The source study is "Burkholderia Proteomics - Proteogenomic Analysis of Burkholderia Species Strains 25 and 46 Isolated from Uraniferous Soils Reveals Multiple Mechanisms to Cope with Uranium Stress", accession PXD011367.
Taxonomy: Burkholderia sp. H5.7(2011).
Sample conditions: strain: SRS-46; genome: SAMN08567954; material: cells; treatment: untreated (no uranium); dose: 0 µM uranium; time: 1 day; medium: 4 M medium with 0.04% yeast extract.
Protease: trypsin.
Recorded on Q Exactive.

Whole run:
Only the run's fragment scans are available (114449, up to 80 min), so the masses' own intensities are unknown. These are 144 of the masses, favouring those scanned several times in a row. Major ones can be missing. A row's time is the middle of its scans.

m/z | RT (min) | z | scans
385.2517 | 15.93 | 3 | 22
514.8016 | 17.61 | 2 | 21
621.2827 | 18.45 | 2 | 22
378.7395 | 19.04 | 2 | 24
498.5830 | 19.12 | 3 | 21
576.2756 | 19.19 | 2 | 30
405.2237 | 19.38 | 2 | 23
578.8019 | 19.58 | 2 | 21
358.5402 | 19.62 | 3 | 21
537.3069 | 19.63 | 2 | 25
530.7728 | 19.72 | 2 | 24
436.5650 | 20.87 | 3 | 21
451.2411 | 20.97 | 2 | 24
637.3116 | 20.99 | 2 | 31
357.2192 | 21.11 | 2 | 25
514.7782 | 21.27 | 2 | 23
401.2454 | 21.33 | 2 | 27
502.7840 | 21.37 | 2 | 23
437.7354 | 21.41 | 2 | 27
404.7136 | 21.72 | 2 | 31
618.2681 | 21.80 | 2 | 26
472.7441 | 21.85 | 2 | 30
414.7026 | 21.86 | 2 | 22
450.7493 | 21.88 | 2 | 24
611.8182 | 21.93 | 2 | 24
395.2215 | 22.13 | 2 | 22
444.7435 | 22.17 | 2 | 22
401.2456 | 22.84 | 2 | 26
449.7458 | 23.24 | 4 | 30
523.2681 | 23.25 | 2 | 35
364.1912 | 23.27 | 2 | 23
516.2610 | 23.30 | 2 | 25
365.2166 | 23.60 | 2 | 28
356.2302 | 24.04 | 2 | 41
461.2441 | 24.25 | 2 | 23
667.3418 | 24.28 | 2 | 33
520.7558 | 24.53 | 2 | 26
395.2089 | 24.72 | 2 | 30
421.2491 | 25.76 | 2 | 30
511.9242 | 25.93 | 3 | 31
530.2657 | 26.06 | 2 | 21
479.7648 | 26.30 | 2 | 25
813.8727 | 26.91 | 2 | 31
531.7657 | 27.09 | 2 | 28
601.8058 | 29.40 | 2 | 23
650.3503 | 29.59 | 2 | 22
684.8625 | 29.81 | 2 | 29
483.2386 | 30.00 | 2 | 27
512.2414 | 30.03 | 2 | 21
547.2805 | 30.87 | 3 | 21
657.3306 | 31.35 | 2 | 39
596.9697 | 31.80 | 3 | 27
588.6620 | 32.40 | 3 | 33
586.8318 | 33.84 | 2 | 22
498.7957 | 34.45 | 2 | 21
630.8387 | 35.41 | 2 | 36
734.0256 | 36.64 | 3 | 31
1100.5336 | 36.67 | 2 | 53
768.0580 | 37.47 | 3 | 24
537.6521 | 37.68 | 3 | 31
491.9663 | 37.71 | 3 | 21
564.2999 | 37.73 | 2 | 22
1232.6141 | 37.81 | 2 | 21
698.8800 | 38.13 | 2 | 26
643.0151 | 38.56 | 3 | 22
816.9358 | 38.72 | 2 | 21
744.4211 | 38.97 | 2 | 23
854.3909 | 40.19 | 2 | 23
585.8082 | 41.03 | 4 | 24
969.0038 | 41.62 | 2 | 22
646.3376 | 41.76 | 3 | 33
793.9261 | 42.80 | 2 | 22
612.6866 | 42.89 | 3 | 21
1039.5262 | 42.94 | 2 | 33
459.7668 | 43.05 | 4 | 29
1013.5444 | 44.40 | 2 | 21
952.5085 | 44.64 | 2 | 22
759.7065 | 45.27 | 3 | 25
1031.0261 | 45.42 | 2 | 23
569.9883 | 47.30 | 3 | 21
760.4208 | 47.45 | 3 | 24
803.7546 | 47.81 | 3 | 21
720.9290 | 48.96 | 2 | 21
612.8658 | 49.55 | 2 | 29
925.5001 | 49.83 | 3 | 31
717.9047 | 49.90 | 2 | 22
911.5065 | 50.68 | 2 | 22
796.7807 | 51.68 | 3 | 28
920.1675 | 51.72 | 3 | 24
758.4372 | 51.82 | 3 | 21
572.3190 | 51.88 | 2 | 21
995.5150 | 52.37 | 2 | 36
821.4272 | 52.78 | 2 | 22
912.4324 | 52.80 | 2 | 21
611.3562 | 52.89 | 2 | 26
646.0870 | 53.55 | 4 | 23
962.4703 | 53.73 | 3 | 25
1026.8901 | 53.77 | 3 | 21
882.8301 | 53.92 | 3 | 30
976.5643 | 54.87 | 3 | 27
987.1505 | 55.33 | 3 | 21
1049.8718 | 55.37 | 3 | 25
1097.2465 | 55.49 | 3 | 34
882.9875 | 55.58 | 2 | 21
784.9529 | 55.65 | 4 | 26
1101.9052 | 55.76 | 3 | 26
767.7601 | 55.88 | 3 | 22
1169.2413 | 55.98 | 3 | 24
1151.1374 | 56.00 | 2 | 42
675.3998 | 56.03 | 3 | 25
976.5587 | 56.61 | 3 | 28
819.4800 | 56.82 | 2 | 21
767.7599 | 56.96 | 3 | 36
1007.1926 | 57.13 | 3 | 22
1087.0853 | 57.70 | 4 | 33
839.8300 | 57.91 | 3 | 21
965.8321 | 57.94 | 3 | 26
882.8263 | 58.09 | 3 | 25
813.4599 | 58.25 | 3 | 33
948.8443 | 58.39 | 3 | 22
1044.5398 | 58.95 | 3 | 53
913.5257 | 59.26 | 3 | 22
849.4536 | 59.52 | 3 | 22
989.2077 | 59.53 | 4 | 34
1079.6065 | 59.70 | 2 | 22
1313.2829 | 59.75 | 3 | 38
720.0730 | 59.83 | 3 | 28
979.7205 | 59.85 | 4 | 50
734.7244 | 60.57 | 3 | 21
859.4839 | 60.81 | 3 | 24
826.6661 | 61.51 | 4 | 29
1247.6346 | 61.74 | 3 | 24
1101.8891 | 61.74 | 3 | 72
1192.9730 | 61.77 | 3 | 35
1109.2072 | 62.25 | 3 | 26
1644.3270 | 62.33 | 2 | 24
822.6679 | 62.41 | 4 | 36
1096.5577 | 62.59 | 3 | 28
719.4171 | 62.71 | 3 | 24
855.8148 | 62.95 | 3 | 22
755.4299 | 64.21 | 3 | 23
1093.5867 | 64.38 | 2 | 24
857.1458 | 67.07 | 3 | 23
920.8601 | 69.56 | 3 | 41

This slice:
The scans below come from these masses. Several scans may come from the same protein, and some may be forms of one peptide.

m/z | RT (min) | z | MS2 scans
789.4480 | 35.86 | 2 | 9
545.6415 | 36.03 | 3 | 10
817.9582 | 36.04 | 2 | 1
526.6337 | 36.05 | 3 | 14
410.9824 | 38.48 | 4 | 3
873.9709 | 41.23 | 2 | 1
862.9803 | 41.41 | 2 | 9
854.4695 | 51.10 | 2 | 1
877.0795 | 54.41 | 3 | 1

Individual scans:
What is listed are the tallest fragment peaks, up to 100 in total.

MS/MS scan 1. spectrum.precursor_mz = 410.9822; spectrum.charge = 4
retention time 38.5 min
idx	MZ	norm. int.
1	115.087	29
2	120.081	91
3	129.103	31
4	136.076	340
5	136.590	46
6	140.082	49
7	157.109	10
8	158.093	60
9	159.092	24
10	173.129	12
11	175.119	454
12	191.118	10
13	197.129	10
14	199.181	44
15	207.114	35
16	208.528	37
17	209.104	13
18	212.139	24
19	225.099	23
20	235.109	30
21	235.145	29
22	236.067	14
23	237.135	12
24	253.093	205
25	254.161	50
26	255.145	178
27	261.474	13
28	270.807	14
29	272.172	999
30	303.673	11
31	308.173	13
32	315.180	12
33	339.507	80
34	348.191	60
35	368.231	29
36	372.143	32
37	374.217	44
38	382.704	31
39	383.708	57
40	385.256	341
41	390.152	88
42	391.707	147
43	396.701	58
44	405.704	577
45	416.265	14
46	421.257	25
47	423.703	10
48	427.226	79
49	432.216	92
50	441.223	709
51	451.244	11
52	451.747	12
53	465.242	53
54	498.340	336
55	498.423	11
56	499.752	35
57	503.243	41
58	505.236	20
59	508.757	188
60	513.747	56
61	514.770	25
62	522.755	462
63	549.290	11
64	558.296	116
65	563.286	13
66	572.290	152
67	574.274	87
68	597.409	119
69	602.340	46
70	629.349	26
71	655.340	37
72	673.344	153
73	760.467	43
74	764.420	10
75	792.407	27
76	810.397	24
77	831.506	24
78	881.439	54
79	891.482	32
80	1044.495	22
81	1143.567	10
Top candidate: DHHLAVHAYVLLPR - firm, 99%
Fragment ions: 136.076: immonium Y | 136.590: y(2)^2+ | 157.109: y(1)-H2O | 158.093: y(1)-NH3 | 175.119: y(1) | 207.114: int. AY-CO | 209.104: int. HA | 225.099: a(2) | 235.109: int. AY | 237.135: int. VH | 253.093: b(2) | 254.161: y(2)-H2O | 255.145: y(2)-NH3 | 270.807: b(7)^3+ | 272.172: y(2) | 308.173: int. AVH | 368.231: y(3)-NH3 | 372.143: b(3)-H2O | 385.256: y(3) | 390.152: b(3) | 396.701: b(7)-H2O^2+ | 405.704: b(7)^2+ | 421.257: int. HLAV | 432.216: b(8)-H2O^2+ | 441.223: b(8)^2+ | 498.340: y(4) | 513.747: b(9)-H2O^2+ | 522.755: b(9)^2+ | 563.286: b(10)-H2O^2+ | 572.290: b(10)^2+ | 574.274: b(5) | 597.409: y(5) | 673.344: b(6) | 760.467: y(6) | 810.397: b(7) | 831.506: y(7) | 881.439: b(8) | 1044.495: b(9) | 1143.567: b(10)

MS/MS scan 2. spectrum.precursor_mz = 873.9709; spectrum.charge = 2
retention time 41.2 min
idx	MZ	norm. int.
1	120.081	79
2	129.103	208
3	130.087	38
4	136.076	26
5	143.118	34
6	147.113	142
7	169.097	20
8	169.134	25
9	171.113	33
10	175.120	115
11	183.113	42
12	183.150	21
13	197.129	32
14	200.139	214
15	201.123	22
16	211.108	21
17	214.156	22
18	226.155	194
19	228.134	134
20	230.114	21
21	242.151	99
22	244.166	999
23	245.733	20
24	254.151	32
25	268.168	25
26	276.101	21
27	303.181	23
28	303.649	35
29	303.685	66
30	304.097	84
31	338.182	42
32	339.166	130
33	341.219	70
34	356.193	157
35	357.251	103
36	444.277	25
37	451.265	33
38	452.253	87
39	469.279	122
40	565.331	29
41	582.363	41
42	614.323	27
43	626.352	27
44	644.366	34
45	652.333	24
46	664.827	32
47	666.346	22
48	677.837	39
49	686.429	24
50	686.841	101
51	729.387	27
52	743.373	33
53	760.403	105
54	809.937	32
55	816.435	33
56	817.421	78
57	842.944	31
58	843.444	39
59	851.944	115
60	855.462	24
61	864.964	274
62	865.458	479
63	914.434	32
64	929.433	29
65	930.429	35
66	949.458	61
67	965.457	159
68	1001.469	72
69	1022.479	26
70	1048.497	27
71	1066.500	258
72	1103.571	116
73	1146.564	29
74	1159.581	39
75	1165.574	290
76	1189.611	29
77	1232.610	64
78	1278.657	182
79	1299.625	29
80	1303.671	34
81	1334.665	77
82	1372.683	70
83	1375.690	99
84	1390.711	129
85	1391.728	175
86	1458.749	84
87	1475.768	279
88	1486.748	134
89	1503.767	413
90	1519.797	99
Top candidate: QVQLLVTPSDEASLPK, carrying a sodium ion in place of a proton (+21.982 Da) at an undetermined site - good, 90%
Fragment ions: 129.103: y(1)-H2O | 130.087: y(1)-NH3 | 147.113: y(1) | 183.113: int. VT-H2O | 200.139: a(2) | 201.123: int. VT | 211.108: b(2)-NH3 | 214.156: int. QL-CO | 226.155: y(2)-H2O | 228.134: b(2) | 242.151: int. QL | 244.166: y(2) | 338.182: b(3)-H2O | 339.166: b(3)-NH3 | 341.219: int. VQL | 356.193: b(3) | 357.251: y(3) | 444.277: y(4) | 451.265: b(4)-H2O | 452.253: b(4)-NH3 | 469.279: b(4) | 565.331: b(5)-NH3 | 582.363: b(5) | 626.352: y(6)-H2O | 644.366: y(6) | 760.403: y(14)^2+ | 809.937: y(15)^2+ | 864.964: p-H2O^2+ | 865.458: p-NH3^2+ | 965.457: y(9) | 1048.497: y(10)-H2O | 1066.500: y(10) | 1103.571: b(10) | 1165.574: y(11) | 1232.610: b(11) | 1278.657: y(12) | 1372.683: b(13)-H2O | 1391.728: y(13) | 1475.768: a(14) | 1486.748: b(14)-NH3 | 1503.767: b(14) | 1519.797: y(14)

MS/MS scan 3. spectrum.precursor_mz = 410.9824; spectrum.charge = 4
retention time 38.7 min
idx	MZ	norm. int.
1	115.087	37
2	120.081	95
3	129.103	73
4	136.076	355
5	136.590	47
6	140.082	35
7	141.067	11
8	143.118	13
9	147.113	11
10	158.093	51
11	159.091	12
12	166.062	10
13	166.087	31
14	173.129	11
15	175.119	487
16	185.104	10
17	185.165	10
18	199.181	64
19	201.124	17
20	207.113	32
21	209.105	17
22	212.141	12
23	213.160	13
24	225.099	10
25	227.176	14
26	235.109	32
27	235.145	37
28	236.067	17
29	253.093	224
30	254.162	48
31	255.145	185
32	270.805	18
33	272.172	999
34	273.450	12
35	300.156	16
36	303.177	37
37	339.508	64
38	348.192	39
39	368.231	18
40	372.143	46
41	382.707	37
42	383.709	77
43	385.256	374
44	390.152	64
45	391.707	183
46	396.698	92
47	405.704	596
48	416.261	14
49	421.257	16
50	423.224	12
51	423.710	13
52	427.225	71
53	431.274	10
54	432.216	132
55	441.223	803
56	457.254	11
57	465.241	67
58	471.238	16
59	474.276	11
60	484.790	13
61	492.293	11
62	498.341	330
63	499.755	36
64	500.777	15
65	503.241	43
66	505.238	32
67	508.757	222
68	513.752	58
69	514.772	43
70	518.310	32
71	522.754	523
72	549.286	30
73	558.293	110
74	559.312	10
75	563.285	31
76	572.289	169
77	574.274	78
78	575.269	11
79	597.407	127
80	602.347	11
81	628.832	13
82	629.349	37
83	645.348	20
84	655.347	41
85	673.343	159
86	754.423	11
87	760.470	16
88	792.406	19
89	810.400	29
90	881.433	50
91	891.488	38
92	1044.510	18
Same precursor as scan 1 and at about the same time. Shared peaks include scan 1's b(10)^2+, y(1), y(2), y(2)^2+, y(3), y(4), y(5) and y(6).
Top candidate: DHHLAVHAYVLLPR - firm, 99%
Fragment ions: 136.076: immonium Y | 136.590: y(2)^2+ | 158.093: y(1)-NH3 | 175.119: y(1) | 185.165: int. VL-CO | 199.181: int. LL-CO | 207.113: int. AY-CO | 209.105: int. HA | 213.160: int. VL | 225.099: a(2) | 227.176: int. LL | 235.109: int. AY | 253.093: b(2) | 254.162: y(2)-H2O | 255.145: y(2)-NH3 | 270.805: b(7)^3+ | 272.172: y(2) | 368.231: y(3)-NH3 | 372.143: b(3)-H2O | 385.256: y(3) | 390.152: b(3) | 396.698: b(7)-H2O^2+ | 405.704: b(7)^2+ | 416.261: y(7)^2+ | 421.257: int. HLAV | 432.216: b(8)-H2O^2+ | 441.223: b(8)^2+ | 457.254: b(12)^3+ | 471.238: int. VHAY | 484.790: y(8)^2+ | 498.341: y(4) | 503.241: b(4) | 513.752: b(9)-H2O^2+ | 522.754: b(9)^2+ | 563.285: b(10)-H2O^2+ | 572.289: b(10)^2+ | 574.274: b(5) | 597.407: y(5) | 628.832: b(11)^2+ | 645.348: a(6) | 673.343: b(6) | 760.470: y(6) | 810.400: b(7) | 881.433: b(8) | 1044.510: b(9)

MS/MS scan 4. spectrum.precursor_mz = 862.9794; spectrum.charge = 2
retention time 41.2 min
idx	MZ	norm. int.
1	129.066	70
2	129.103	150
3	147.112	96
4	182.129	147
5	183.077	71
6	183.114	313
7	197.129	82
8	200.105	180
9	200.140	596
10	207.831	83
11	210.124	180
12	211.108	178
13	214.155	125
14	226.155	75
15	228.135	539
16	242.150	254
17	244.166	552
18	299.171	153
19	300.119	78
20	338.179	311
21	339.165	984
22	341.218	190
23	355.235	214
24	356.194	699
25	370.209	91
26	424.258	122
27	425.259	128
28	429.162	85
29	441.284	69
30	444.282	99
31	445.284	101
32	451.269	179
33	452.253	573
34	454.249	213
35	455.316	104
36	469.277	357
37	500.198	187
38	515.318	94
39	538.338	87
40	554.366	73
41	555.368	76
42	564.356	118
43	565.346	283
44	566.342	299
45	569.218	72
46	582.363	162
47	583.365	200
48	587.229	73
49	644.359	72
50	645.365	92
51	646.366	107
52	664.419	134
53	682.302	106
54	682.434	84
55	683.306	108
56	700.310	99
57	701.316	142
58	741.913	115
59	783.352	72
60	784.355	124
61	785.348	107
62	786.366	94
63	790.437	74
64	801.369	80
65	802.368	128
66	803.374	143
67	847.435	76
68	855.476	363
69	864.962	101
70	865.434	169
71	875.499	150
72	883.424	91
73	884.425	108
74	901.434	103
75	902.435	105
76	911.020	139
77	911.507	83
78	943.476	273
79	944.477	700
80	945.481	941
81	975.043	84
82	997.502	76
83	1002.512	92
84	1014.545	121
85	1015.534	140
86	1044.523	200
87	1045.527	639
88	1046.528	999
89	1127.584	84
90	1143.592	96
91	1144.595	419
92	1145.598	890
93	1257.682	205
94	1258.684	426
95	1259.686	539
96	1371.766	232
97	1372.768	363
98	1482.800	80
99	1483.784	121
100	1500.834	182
Against scan 2, the neutral mass is about 21.98 Da lighter. The peaks in common include scan 2's b(2), b(3), b(4), b(5), y(1), y(2), y(4) and y(6). Shifted by that mass: that scan's y(9) to 943.476, y(10) to 1044.523, y(11) to 1143.592.
Top candidate: QVQLLVTPSDEASLPK - firm, 99%
Fragment ions: 129.103: y(1)-H2O | 147.112: y(1) | 200.140: a(2) | 210.124: b(2)-H2O | 211.108: b(2)-NH3 | 226.155: y(2)-H2O | 228.135: b(2) | 244.166: y(2) | 300.119: int. PSD | 338.179: b(3)-H2O | 339.165: b(3)-NH3 | 341.218: int. VQL | 355.235: int. QLL | 356.194: b(3) | 429.162: int. PSDE | 441.284: a(4) | 444.282: y(4) | 451.269: b(4)-H2O | 452.253: b(4)-NH3 | 469.277: b(4) | 500.198: int. PSDEA | 515.318: y(5) | 554.366: a(5) | 564.356: b(5)-H2O | 582.363: b(5) | 587.229: int. PSDEAS | 644.359: y(6) | 790.437: y(15)-NH3^2+ | 943.476: y(9) | 1044.523: y(10) | 1143.592: y(11)

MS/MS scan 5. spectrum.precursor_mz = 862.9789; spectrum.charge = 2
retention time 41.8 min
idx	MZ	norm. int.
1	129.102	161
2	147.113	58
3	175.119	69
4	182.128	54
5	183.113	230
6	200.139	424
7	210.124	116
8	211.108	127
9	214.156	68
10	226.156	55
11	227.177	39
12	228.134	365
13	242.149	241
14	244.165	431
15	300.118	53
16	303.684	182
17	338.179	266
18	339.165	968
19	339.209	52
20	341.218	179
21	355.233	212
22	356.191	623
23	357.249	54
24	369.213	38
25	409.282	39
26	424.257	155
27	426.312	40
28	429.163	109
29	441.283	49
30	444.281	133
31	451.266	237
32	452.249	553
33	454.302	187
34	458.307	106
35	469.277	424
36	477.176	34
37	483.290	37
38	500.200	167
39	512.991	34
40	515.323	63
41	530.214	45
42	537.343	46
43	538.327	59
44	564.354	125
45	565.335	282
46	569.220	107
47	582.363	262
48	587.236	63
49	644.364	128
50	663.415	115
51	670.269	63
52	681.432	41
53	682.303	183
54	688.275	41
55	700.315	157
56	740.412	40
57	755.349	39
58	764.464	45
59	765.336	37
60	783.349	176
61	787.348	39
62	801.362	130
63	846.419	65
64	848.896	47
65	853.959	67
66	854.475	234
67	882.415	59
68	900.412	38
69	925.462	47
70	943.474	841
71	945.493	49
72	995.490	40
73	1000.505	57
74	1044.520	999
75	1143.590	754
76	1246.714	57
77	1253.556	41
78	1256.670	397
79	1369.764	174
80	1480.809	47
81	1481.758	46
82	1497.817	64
The same precursor as scan 4. The peaks in common include scan 4's y(1), y(2), y(4), y(5), y(6), y(9), y(10) and y(11).
Top candidate: QVQLLVTPSDEASLPK - firm, 99%
Fragment ions: 129.102: y(1)-H2O | 147.113: y(1) | 200.139: a(2) | 210.124: b(2)-H2O | 211.108: b(2)-NH3 | 214.156: int. QL-CO | 226.156: y(2)-H2O | 227.177: int. LL | 228.134: b(2) | 242.149: int. QL | 244.165: y(2) | 300.118: int. PSD | 338.179: b(3)-H2O | 339.165: b(3)-NH3 | 341.218: int. VQL | 355.233: int. QLL | 356.191: b(3) | 357.249: y(3) | 369.213: int. ASLP | 429.163: int. PSDE | 441.283: a(4) | 444.281: y(4) | 451.266: b(4)-H2O | 452.249: b(4)-NH3 | 454.302: int. VQLL | 469.277: b(4) | 500.200: int. PSDEA | 515.323: y(5) | 564.354: b(5)-H2O | 565.335: b(5)-NH3 | 582.363: b(5) | 644.364: y(6) | 663.415: b(6)-H2O | 681.432: b(6) | 740.412: y(14)-H2O^2+ | 764.464: b(7)-H2O | 846.419: y(8) | 853.959: p-H2O^2+ | 925.462: y(9)-H2O | 943.474: y(9) | 1044.520: y(10) | 1143.590: y(11) | 1256.670: y(12) | 1369.764: y(13) | 1497.817: y(14)

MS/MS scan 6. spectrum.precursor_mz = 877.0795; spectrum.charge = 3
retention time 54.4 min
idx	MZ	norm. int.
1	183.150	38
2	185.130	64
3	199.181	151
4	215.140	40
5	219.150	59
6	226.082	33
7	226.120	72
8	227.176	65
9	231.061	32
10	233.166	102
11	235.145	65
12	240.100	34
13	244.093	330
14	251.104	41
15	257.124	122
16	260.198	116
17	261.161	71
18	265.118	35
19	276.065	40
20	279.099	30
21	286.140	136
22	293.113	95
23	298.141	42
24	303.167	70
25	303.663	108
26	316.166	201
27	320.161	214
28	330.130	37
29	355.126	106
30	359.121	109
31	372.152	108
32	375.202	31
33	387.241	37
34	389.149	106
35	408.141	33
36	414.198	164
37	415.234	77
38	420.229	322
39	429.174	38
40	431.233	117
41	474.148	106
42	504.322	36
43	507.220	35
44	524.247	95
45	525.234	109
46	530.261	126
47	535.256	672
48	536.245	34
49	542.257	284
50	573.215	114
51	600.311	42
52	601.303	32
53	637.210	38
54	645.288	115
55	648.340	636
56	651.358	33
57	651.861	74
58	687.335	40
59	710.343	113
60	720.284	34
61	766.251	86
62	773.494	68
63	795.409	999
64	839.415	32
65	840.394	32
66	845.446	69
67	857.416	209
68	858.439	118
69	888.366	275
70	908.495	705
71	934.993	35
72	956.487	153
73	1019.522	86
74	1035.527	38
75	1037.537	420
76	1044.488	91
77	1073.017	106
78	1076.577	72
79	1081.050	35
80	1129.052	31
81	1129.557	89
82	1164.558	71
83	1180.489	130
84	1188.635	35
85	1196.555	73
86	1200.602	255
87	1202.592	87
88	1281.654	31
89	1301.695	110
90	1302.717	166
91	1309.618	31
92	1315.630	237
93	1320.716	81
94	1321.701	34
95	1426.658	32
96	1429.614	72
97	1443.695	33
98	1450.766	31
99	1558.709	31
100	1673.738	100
Top candidate: GLDQQPAFVDDQDYELFIDC[Carbamidomethyl]LK - firm, 99%
Fragment ions: 226.120: int. QP | 231.061: int. DD | 233.166: int. LF-CO | 244.093: int. DQ | 251.104: int. DY-CO | 257.124: int. QQ | 260.198: y(2) | 261.161: int. LF | 265.118: int. YE-CO | 276.065: int. DC[Carbamidomethyl] | 279.099: int. DY | 286.140: b(3) | 293.113: int. YE | 316.166: int. PAF | 330.130: int. VDD | 359.121: int. DDQ | 372.152: int. DQQ | 389.149: int. IDC[Carbamidomethyl] | 408.141: int. DYE | 414.198: b(4) | 415.234: int. PAFV | 420.229: y(3) | 474.148: int. DDQD | 524.247: b(5)-H2O | 525.234: b(5)-NH3 | 530.261: int. PAFVD | 535.256: y(4) | 542.257: b(5) | 645.288: int. PAFVDD | 648.340: y(5) | 710.343: b(7) | 795.409: y(6) | 839.415: b(8)-H2O | 840.394: b(8)-NH3 | 857.416: b(8) | 908.495: y(7) | 956.487: b(9) | 1019.522: y(8)-H2O | 1037.537: y(8) | 1044.488: y(17)^2+ | 1200.602: y(9) | 1315.630: y(10) | 1426.658: y(11)-NH3 | 1429.614: b(13) | 1443.695: y(11) | 1558.709: y(12) | 1673.738: y(13)

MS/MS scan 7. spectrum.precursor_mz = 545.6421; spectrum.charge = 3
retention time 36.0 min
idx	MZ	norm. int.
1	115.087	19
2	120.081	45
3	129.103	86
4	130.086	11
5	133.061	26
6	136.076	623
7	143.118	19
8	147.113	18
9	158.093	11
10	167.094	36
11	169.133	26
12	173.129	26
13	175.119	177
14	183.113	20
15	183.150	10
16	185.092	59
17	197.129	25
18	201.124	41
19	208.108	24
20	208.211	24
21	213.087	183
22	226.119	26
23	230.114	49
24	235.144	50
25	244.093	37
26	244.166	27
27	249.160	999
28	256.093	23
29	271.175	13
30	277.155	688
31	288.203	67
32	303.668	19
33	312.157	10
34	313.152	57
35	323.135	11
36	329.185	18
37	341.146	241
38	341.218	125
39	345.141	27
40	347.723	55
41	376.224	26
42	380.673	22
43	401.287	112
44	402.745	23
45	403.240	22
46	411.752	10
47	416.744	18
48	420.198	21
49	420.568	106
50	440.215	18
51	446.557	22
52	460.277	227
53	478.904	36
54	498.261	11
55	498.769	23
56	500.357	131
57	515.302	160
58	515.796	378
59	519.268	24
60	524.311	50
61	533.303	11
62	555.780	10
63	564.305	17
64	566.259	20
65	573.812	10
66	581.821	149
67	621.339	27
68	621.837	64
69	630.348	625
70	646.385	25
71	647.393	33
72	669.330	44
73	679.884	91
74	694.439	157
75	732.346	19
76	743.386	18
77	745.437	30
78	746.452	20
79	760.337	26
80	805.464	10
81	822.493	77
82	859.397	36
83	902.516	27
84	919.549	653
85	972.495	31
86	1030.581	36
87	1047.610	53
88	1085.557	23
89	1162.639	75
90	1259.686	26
Top candidate: LYVPDQPQH[Carbamidomethyl]VILR - good, 90%
Fragment ions: 136.076: immonium Y | 158.093: y(1)-NH3 | 169.133: int. VP-CO | 175.119: y(1) | 185.092: int. PD-CO | 197.129: int. VP | 213.087: int. PD | 226.119: int. QP | 244.093: int. DQ | 249.160: a(2) | 271.175: y(2)-NH3 | 277.155: b(2) | 288.203: y(2) | 312.157: int. VPD | 341.146: int. PDQ | 347.723: y(5)^2+ | 376.224: b(3) | 401.287: y(3) | 403.240: y(6)-NH3^2+ | 411.752: y(6)^2+ | 420.198: int. PQH[Carbamidomethyl] | 420.568: y(10)^3+ | 440.215: int. VPDQ | 460.277: y(7)^2+ | 500.357: y(4) | 515.796: y(8)-NH3^2+ | 519.268: int. PQH[Carbamidomethyl]V | 524.311: y(8)^2+ | 566.259: int. PDQPQ | 581.821: y(9)^2+ | 621.339: y(10)-H2O^2+ | 621.837: y(10)-NH3^2+ | 630.348: y(10)^2+ | 679.884: y(11)^2+ | 694.439: y(5) | 745.437: int. PQH[Carbamidomethyl]VIL | 760.337: int. PDQPQH[Carbamidomethyl] | 805.464: y(6)-NH3 | 822.493: y(6) | 902.516: y(7)-NH3 | 919.549: y(7) | 1030.581: y(8)-NH3 | 1047.610: y(8) | 1162.639: y(9) | 1259.686: y(10)

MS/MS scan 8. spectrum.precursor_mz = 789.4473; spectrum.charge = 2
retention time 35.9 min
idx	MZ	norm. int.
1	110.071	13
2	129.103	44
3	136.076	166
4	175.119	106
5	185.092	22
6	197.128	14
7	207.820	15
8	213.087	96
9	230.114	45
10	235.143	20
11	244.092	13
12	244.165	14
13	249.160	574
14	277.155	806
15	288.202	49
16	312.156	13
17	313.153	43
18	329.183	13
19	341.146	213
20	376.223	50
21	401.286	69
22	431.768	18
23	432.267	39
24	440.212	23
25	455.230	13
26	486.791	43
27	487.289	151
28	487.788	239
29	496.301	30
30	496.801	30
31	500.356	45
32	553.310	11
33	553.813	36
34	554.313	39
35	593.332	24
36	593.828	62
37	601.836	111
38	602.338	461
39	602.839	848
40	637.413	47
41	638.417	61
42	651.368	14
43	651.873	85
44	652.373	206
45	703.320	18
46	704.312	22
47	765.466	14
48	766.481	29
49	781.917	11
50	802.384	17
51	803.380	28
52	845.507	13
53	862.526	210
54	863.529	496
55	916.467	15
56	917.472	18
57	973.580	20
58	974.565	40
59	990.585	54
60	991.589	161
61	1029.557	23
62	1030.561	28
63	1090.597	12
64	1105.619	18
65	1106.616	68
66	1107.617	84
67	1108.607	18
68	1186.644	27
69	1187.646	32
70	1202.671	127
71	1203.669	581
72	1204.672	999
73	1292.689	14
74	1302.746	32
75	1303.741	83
Relative to scan 7, this peptide measures about 57.02 Da lighter. The peaks in common include that scan's b(2), b(3), y(1), y(2), y(3) and y(4). Shifted by that mass, divided by the ion's charge: that scan's y(5) to 637.413, y(6) to 765.466, y(7) to 862.526, y(7)^2+ to 431.768, y(8) to 990.585.
Top candidate: LYVPDQPQHVILR - firm, 99%
Fragment ions: 110.071: immonium H | 136.076: immonium Y | 175.119: y(1) | 249.160: a(2) | 277.155: b(2) | 288.202: y(2) | 312.156: int. VPD | 341.146: int. PDQ | 376.223: b(3) | 401.286: y(3) | 431.768: y(7)^2+ | 440.212: int. VPDQ | 487.289: y(8)-NH3^2+ | 500.356: y(4) | 553.310: y(9)^2+ | 601.836: y(10)^2+ | 637.413: y(5) | 651.368: y(11)^2+ | 703.320: int. PDQPQH | 765.466: y(6) | 845.507: y(7)-NH3 | 862.526: y(7) | 990.585: y(8) | 1105.619: y(9) | 1202.671: y(10)

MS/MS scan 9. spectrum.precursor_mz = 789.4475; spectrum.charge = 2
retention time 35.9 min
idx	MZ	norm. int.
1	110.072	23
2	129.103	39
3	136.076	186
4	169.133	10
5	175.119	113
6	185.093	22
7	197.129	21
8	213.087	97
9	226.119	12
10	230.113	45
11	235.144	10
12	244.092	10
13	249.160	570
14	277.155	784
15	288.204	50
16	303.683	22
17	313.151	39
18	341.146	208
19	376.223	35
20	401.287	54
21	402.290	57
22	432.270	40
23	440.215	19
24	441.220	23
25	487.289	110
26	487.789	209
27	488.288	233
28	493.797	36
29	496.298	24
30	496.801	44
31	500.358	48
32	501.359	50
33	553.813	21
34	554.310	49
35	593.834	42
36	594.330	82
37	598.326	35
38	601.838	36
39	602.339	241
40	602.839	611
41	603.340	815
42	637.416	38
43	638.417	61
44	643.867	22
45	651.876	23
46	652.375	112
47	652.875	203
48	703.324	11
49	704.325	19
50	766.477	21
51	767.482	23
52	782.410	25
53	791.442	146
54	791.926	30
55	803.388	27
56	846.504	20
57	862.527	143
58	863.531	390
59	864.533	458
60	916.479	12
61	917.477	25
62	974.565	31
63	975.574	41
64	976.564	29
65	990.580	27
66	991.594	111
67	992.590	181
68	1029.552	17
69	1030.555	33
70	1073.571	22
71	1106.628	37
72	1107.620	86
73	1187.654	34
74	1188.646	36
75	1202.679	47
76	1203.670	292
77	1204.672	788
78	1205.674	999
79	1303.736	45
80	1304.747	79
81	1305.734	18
Same precursor as scan 8 and at about the same time. Recurring here: that scan's y(2), y(3), y(4), y(5), y(7), y(8), y(10) and y(10)^2+.
Top candidate: LYVPDQPQHVILR - firm, 99%
Fragment ions: 110.072: immonium H | 136.076: immonium Y | 175.119: y(1) | 249.160: a(2) | 277.155: b(2) | 288.204: y(2) | 341.146: int. PDQ | 376.223: b(3) | 401.287: y(3) | 440.215: int. VPDQ | 487.289: y(8)-NH3^2+ | 500.358: y(4) | 601.838: y(10)^2+ | 637.416: y(5) | 862.527: y(7) | 990.580: y(8) | 1202.679: y(10)

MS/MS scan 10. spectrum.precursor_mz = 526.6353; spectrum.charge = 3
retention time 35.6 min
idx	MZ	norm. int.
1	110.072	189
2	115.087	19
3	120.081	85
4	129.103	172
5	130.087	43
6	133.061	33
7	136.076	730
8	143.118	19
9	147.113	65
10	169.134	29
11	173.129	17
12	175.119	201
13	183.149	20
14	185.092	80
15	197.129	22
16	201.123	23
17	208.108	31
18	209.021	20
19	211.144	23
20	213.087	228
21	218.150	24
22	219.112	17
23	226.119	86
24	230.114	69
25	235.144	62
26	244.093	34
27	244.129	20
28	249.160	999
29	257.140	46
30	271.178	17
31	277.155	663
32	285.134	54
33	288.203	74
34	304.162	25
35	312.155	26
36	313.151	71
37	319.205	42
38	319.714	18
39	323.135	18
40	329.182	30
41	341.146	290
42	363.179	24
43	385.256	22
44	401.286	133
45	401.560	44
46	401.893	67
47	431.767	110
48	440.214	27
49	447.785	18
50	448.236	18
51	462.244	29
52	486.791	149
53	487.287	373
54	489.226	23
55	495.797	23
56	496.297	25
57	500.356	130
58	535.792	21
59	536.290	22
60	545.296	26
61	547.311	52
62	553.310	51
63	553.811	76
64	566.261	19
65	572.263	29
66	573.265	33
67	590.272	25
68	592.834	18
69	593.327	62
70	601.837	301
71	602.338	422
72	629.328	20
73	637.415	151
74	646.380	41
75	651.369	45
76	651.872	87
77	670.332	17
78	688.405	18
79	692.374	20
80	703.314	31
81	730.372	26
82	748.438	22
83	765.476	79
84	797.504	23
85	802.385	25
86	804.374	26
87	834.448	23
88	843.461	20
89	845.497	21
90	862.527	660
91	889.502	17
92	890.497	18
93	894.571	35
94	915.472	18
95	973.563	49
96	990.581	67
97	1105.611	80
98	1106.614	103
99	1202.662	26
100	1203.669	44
Same neutral mass as scan 9, in a different charge state and at about the same time. Recurring here: scan 9's y(2), y(3), y(4), y(5), y(7), y(8), y(10) and y(10)^2+.
Top candidate: LYVPDQPQHVILR - firm, 99%
Fragment ions: 110.072: immonium H | 136.076: immonium Y | 169.134: int. VP-CO | 175.119: y(1) | 185.092: int. PD-CO | 197.129: int. VP | 213.087: int. PD | 226.119: int. QP | 244.093: int. DQ | 249.160: a(2) | 271.178: y(2)-NH3 | 277.155: b(2) | 288.203: y(2) | 312.155: int. VPD | 341.146: int. PDQ | 363.179: int. PQH | 401.286: y(3) | 401.560: y(10)^3+ | 431.767: y(7)^2+ | 440.214: int. VPDQ | 462.244: int. PQHV | 487.287: y(8)-NH3^2+ | 495.797: y(8)^2+ | 496.297: y(8)^2+ isotope | 500.356: y(4) | 553.310: y(9)^2+ | 566.261: int. PDQPQ | 592.834: y(10)-H2O^2+ | 593.327: y(10)-NH3^2+ | 601.837: y(10)^2+ | 602.338: y(10)^2+ isotope | 637.415: y(5) | 651.369: y(11)^2+ | 703.314: int. PDQPQH | 765.476: y(6) | 845.497: y(7)-NH3 | 862.527: y(7) | 973.563: y(8)-NH3 | 990.581: y(8) | 1105.611: y(9) | 1106.614: y(9) isotope | 1202.662: y(10)
Further peaks fit a co-eluting peptide: HFGFTVDKVVETAK/3 at m/z 526.62, with 147.113: y(1) | 218.150: y(2) | 285.134: b(2) | 489.226: b(4) | 547.311: y(5) | 590.272: b(5) | 646.380: y(6) | 804.374: b(7) | 889.502: y(8)

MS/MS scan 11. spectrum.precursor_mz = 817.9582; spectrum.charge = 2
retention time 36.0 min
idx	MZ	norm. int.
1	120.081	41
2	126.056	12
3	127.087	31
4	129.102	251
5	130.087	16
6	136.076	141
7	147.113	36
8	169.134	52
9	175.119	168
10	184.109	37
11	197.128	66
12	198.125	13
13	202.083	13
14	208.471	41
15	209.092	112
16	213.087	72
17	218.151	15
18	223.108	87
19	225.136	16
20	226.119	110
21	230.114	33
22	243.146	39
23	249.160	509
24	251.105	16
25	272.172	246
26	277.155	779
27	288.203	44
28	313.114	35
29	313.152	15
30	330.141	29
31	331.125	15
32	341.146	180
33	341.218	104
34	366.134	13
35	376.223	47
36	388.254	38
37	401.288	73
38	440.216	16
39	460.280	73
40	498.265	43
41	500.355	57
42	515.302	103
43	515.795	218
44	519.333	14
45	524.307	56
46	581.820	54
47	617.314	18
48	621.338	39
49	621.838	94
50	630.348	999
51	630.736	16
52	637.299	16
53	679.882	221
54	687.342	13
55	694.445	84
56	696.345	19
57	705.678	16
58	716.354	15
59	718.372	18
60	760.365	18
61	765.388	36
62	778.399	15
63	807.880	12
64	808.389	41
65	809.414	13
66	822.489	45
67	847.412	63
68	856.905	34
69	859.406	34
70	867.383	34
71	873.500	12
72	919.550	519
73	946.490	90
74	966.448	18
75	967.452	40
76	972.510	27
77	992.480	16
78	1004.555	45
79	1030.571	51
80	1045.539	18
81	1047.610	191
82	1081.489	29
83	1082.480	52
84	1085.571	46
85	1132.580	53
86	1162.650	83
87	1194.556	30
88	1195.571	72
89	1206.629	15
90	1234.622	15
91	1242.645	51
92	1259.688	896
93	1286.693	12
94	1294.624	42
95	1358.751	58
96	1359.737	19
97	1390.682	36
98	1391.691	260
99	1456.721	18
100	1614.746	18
The same neutral mass as scan 7, in a different charge state and at about the same time. Recurring here: that scan's y(7), y(7)^2+, y(8), y(8)^2+, y(9)^2+, y(10), y(10)^2+ and y(11)^2+.
Top candidate: LYVPDQPQH[Carbamidomethyl]VILR - fair, 75%
Fragment ions: 136.076: immonium Y | 169.134: int. VP-CO | 175.119: y(1) | 197.128: int. VP | 198.125: int. QP-CO | 213.087: int. PD | 226.119: int. QP | 249.160: a(2) | 277.155: b(2) | 288.203: y(2) | 341.146: int. PDQ | 376.223: b(3) | 401.288: y(3) | 440.216: int. VPDQ | 460.280: y(7)^2+ | 500.355: y(4) | 515.795: y(8)-NH3^2+ | 524.307: y(8)^2+ | 581.820: y(9)^2+ | 621.338: y(10)-H2O^2+ | 621.838: y(10)-NH3^2+ | 630.348: y(10)^2+ | 679.882: y(11)^2+ | 822.489: y(6) | 919.550: y(7) | 1030.571: y(8)-NH3 | 1047.610: y(8) | 1206.629: a(10) | 1234.622: b(10) | 1259.688: y(10) | 1358.751: y(11)

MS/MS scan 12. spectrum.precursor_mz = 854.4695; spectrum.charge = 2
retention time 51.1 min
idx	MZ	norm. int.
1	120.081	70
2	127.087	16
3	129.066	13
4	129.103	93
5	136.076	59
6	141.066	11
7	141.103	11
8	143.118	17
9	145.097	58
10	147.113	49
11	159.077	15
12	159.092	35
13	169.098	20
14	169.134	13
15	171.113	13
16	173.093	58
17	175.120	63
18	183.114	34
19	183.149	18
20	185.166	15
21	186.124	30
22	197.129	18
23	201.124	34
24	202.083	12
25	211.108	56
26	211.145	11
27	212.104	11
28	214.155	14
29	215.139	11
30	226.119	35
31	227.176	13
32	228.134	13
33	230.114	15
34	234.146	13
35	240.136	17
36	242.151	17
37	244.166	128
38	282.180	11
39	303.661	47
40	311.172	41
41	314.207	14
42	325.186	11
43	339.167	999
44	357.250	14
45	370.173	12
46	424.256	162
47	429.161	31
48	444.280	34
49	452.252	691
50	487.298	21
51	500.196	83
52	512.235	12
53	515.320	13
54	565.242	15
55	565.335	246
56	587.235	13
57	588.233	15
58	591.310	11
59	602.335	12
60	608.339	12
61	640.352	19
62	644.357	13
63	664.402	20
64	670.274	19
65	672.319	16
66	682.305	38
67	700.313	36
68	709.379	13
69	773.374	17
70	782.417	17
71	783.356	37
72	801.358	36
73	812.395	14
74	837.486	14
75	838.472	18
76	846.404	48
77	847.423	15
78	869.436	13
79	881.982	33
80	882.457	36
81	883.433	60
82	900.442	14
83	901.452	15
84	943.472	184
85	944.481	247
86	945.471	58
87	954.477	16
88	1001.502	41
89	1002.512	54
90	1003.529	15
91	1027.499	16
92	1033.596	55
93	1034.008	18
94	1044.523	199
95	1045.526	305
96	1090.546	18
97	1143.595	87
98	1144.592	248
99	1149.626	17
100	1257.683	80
Compared with scan 5, the neutral mass is about 17.02 Da lighter. Shared peaks include that scan's y(2), y(3), y(4), y(5), y(6), y(9), y(10) and y(11). Moved by the same mass: that scan's b(3) to 339.167, b(4) to 452.252, b(5) to 565.335, b(6) to 664.402.
Top candidate: [Gln->pyro-Glu]-QVQLLVTPSDEASLPK - firm, 99%
Fragment ions: 129.103: y(1)-H2O | 141.066: int. AS-H2O | 147.113: y(1) | 159.077: int. AS | 183.114: a(2) | 183.149: int. LP-CO | 201.124: int. VT | 211.108: b(2) | 211.145: int. LP | 214.155: int. QL-CO | 227.176: int. LL | 228.134: int. VQ | 242.151: int. QL | 244.166: y(2) | 311.172: a(3) | 314.207: int. LVT | 339.167: b(3) | 357.250: y(3) | 424.256: a(4) | 429.161: int. PSDE | 444.280: y(4) | 452.252: b(4) | 500.196: int. PSDEA | 515.320: y(5) | 565.335: b(5) | 587.235: int. PSDEAS | 644.357: y(6) | 664.402: b(6) | 943.472: y(9) | 1027.499: y(10)-NH3 | 1044.523: y(10) | 1143.595: y(11)

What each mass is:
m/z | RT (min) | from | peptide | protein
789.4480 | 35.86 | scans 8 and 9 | LYVPDQPQHVILR | Transposase (A0A117YC94)
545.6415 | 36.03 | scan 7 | LYVPDQPQH[Carbamidomethyl]VILR | Transposase (A0A117YC94)
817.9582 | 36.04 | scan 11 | LYVPDQPQH[Carbamidomethyl]VILR (uncertain) | Transposase (A0A117YC94), if the peptide is right
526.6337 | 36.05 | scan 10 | LYVPDQPQHVILR | Transposase (A0A117YC94)
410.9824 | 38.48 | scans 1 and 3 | DHHLAVHAYVLLPR | Transposase (A0A117YC94)
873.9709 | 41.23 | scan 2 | QVQLLVTPSDEASLPK with a sodium ion in place of a proton (+21.982 Da) (unlocalised) | Transposase (A0A117YC94)
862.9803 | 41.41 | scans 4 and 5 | QVQLLVTPSDEASLPK | Transposase (A0A117YC94)
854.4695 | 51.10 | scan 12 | [Gln->pyro-Glu]-QVQLLVTPSDEASLPK | Transposase (A0A117YC94)
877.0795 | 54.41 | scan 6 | GLDQQPAFVDDQDYELFIDC[Carbamidomethyl]LK | Transposase (A0A117YC94)

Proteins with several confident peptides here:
- Scans 1, 2, 3, 4, 5, 6, 7, 8, 9, 10 and 12: 4 peptides of Transposase (WI38_27675, A0A117YC94, Burkholderia ubonensis). These scans cover residues 7-41 and 46-75 of its 237 residues. Scan 11 may belong here too.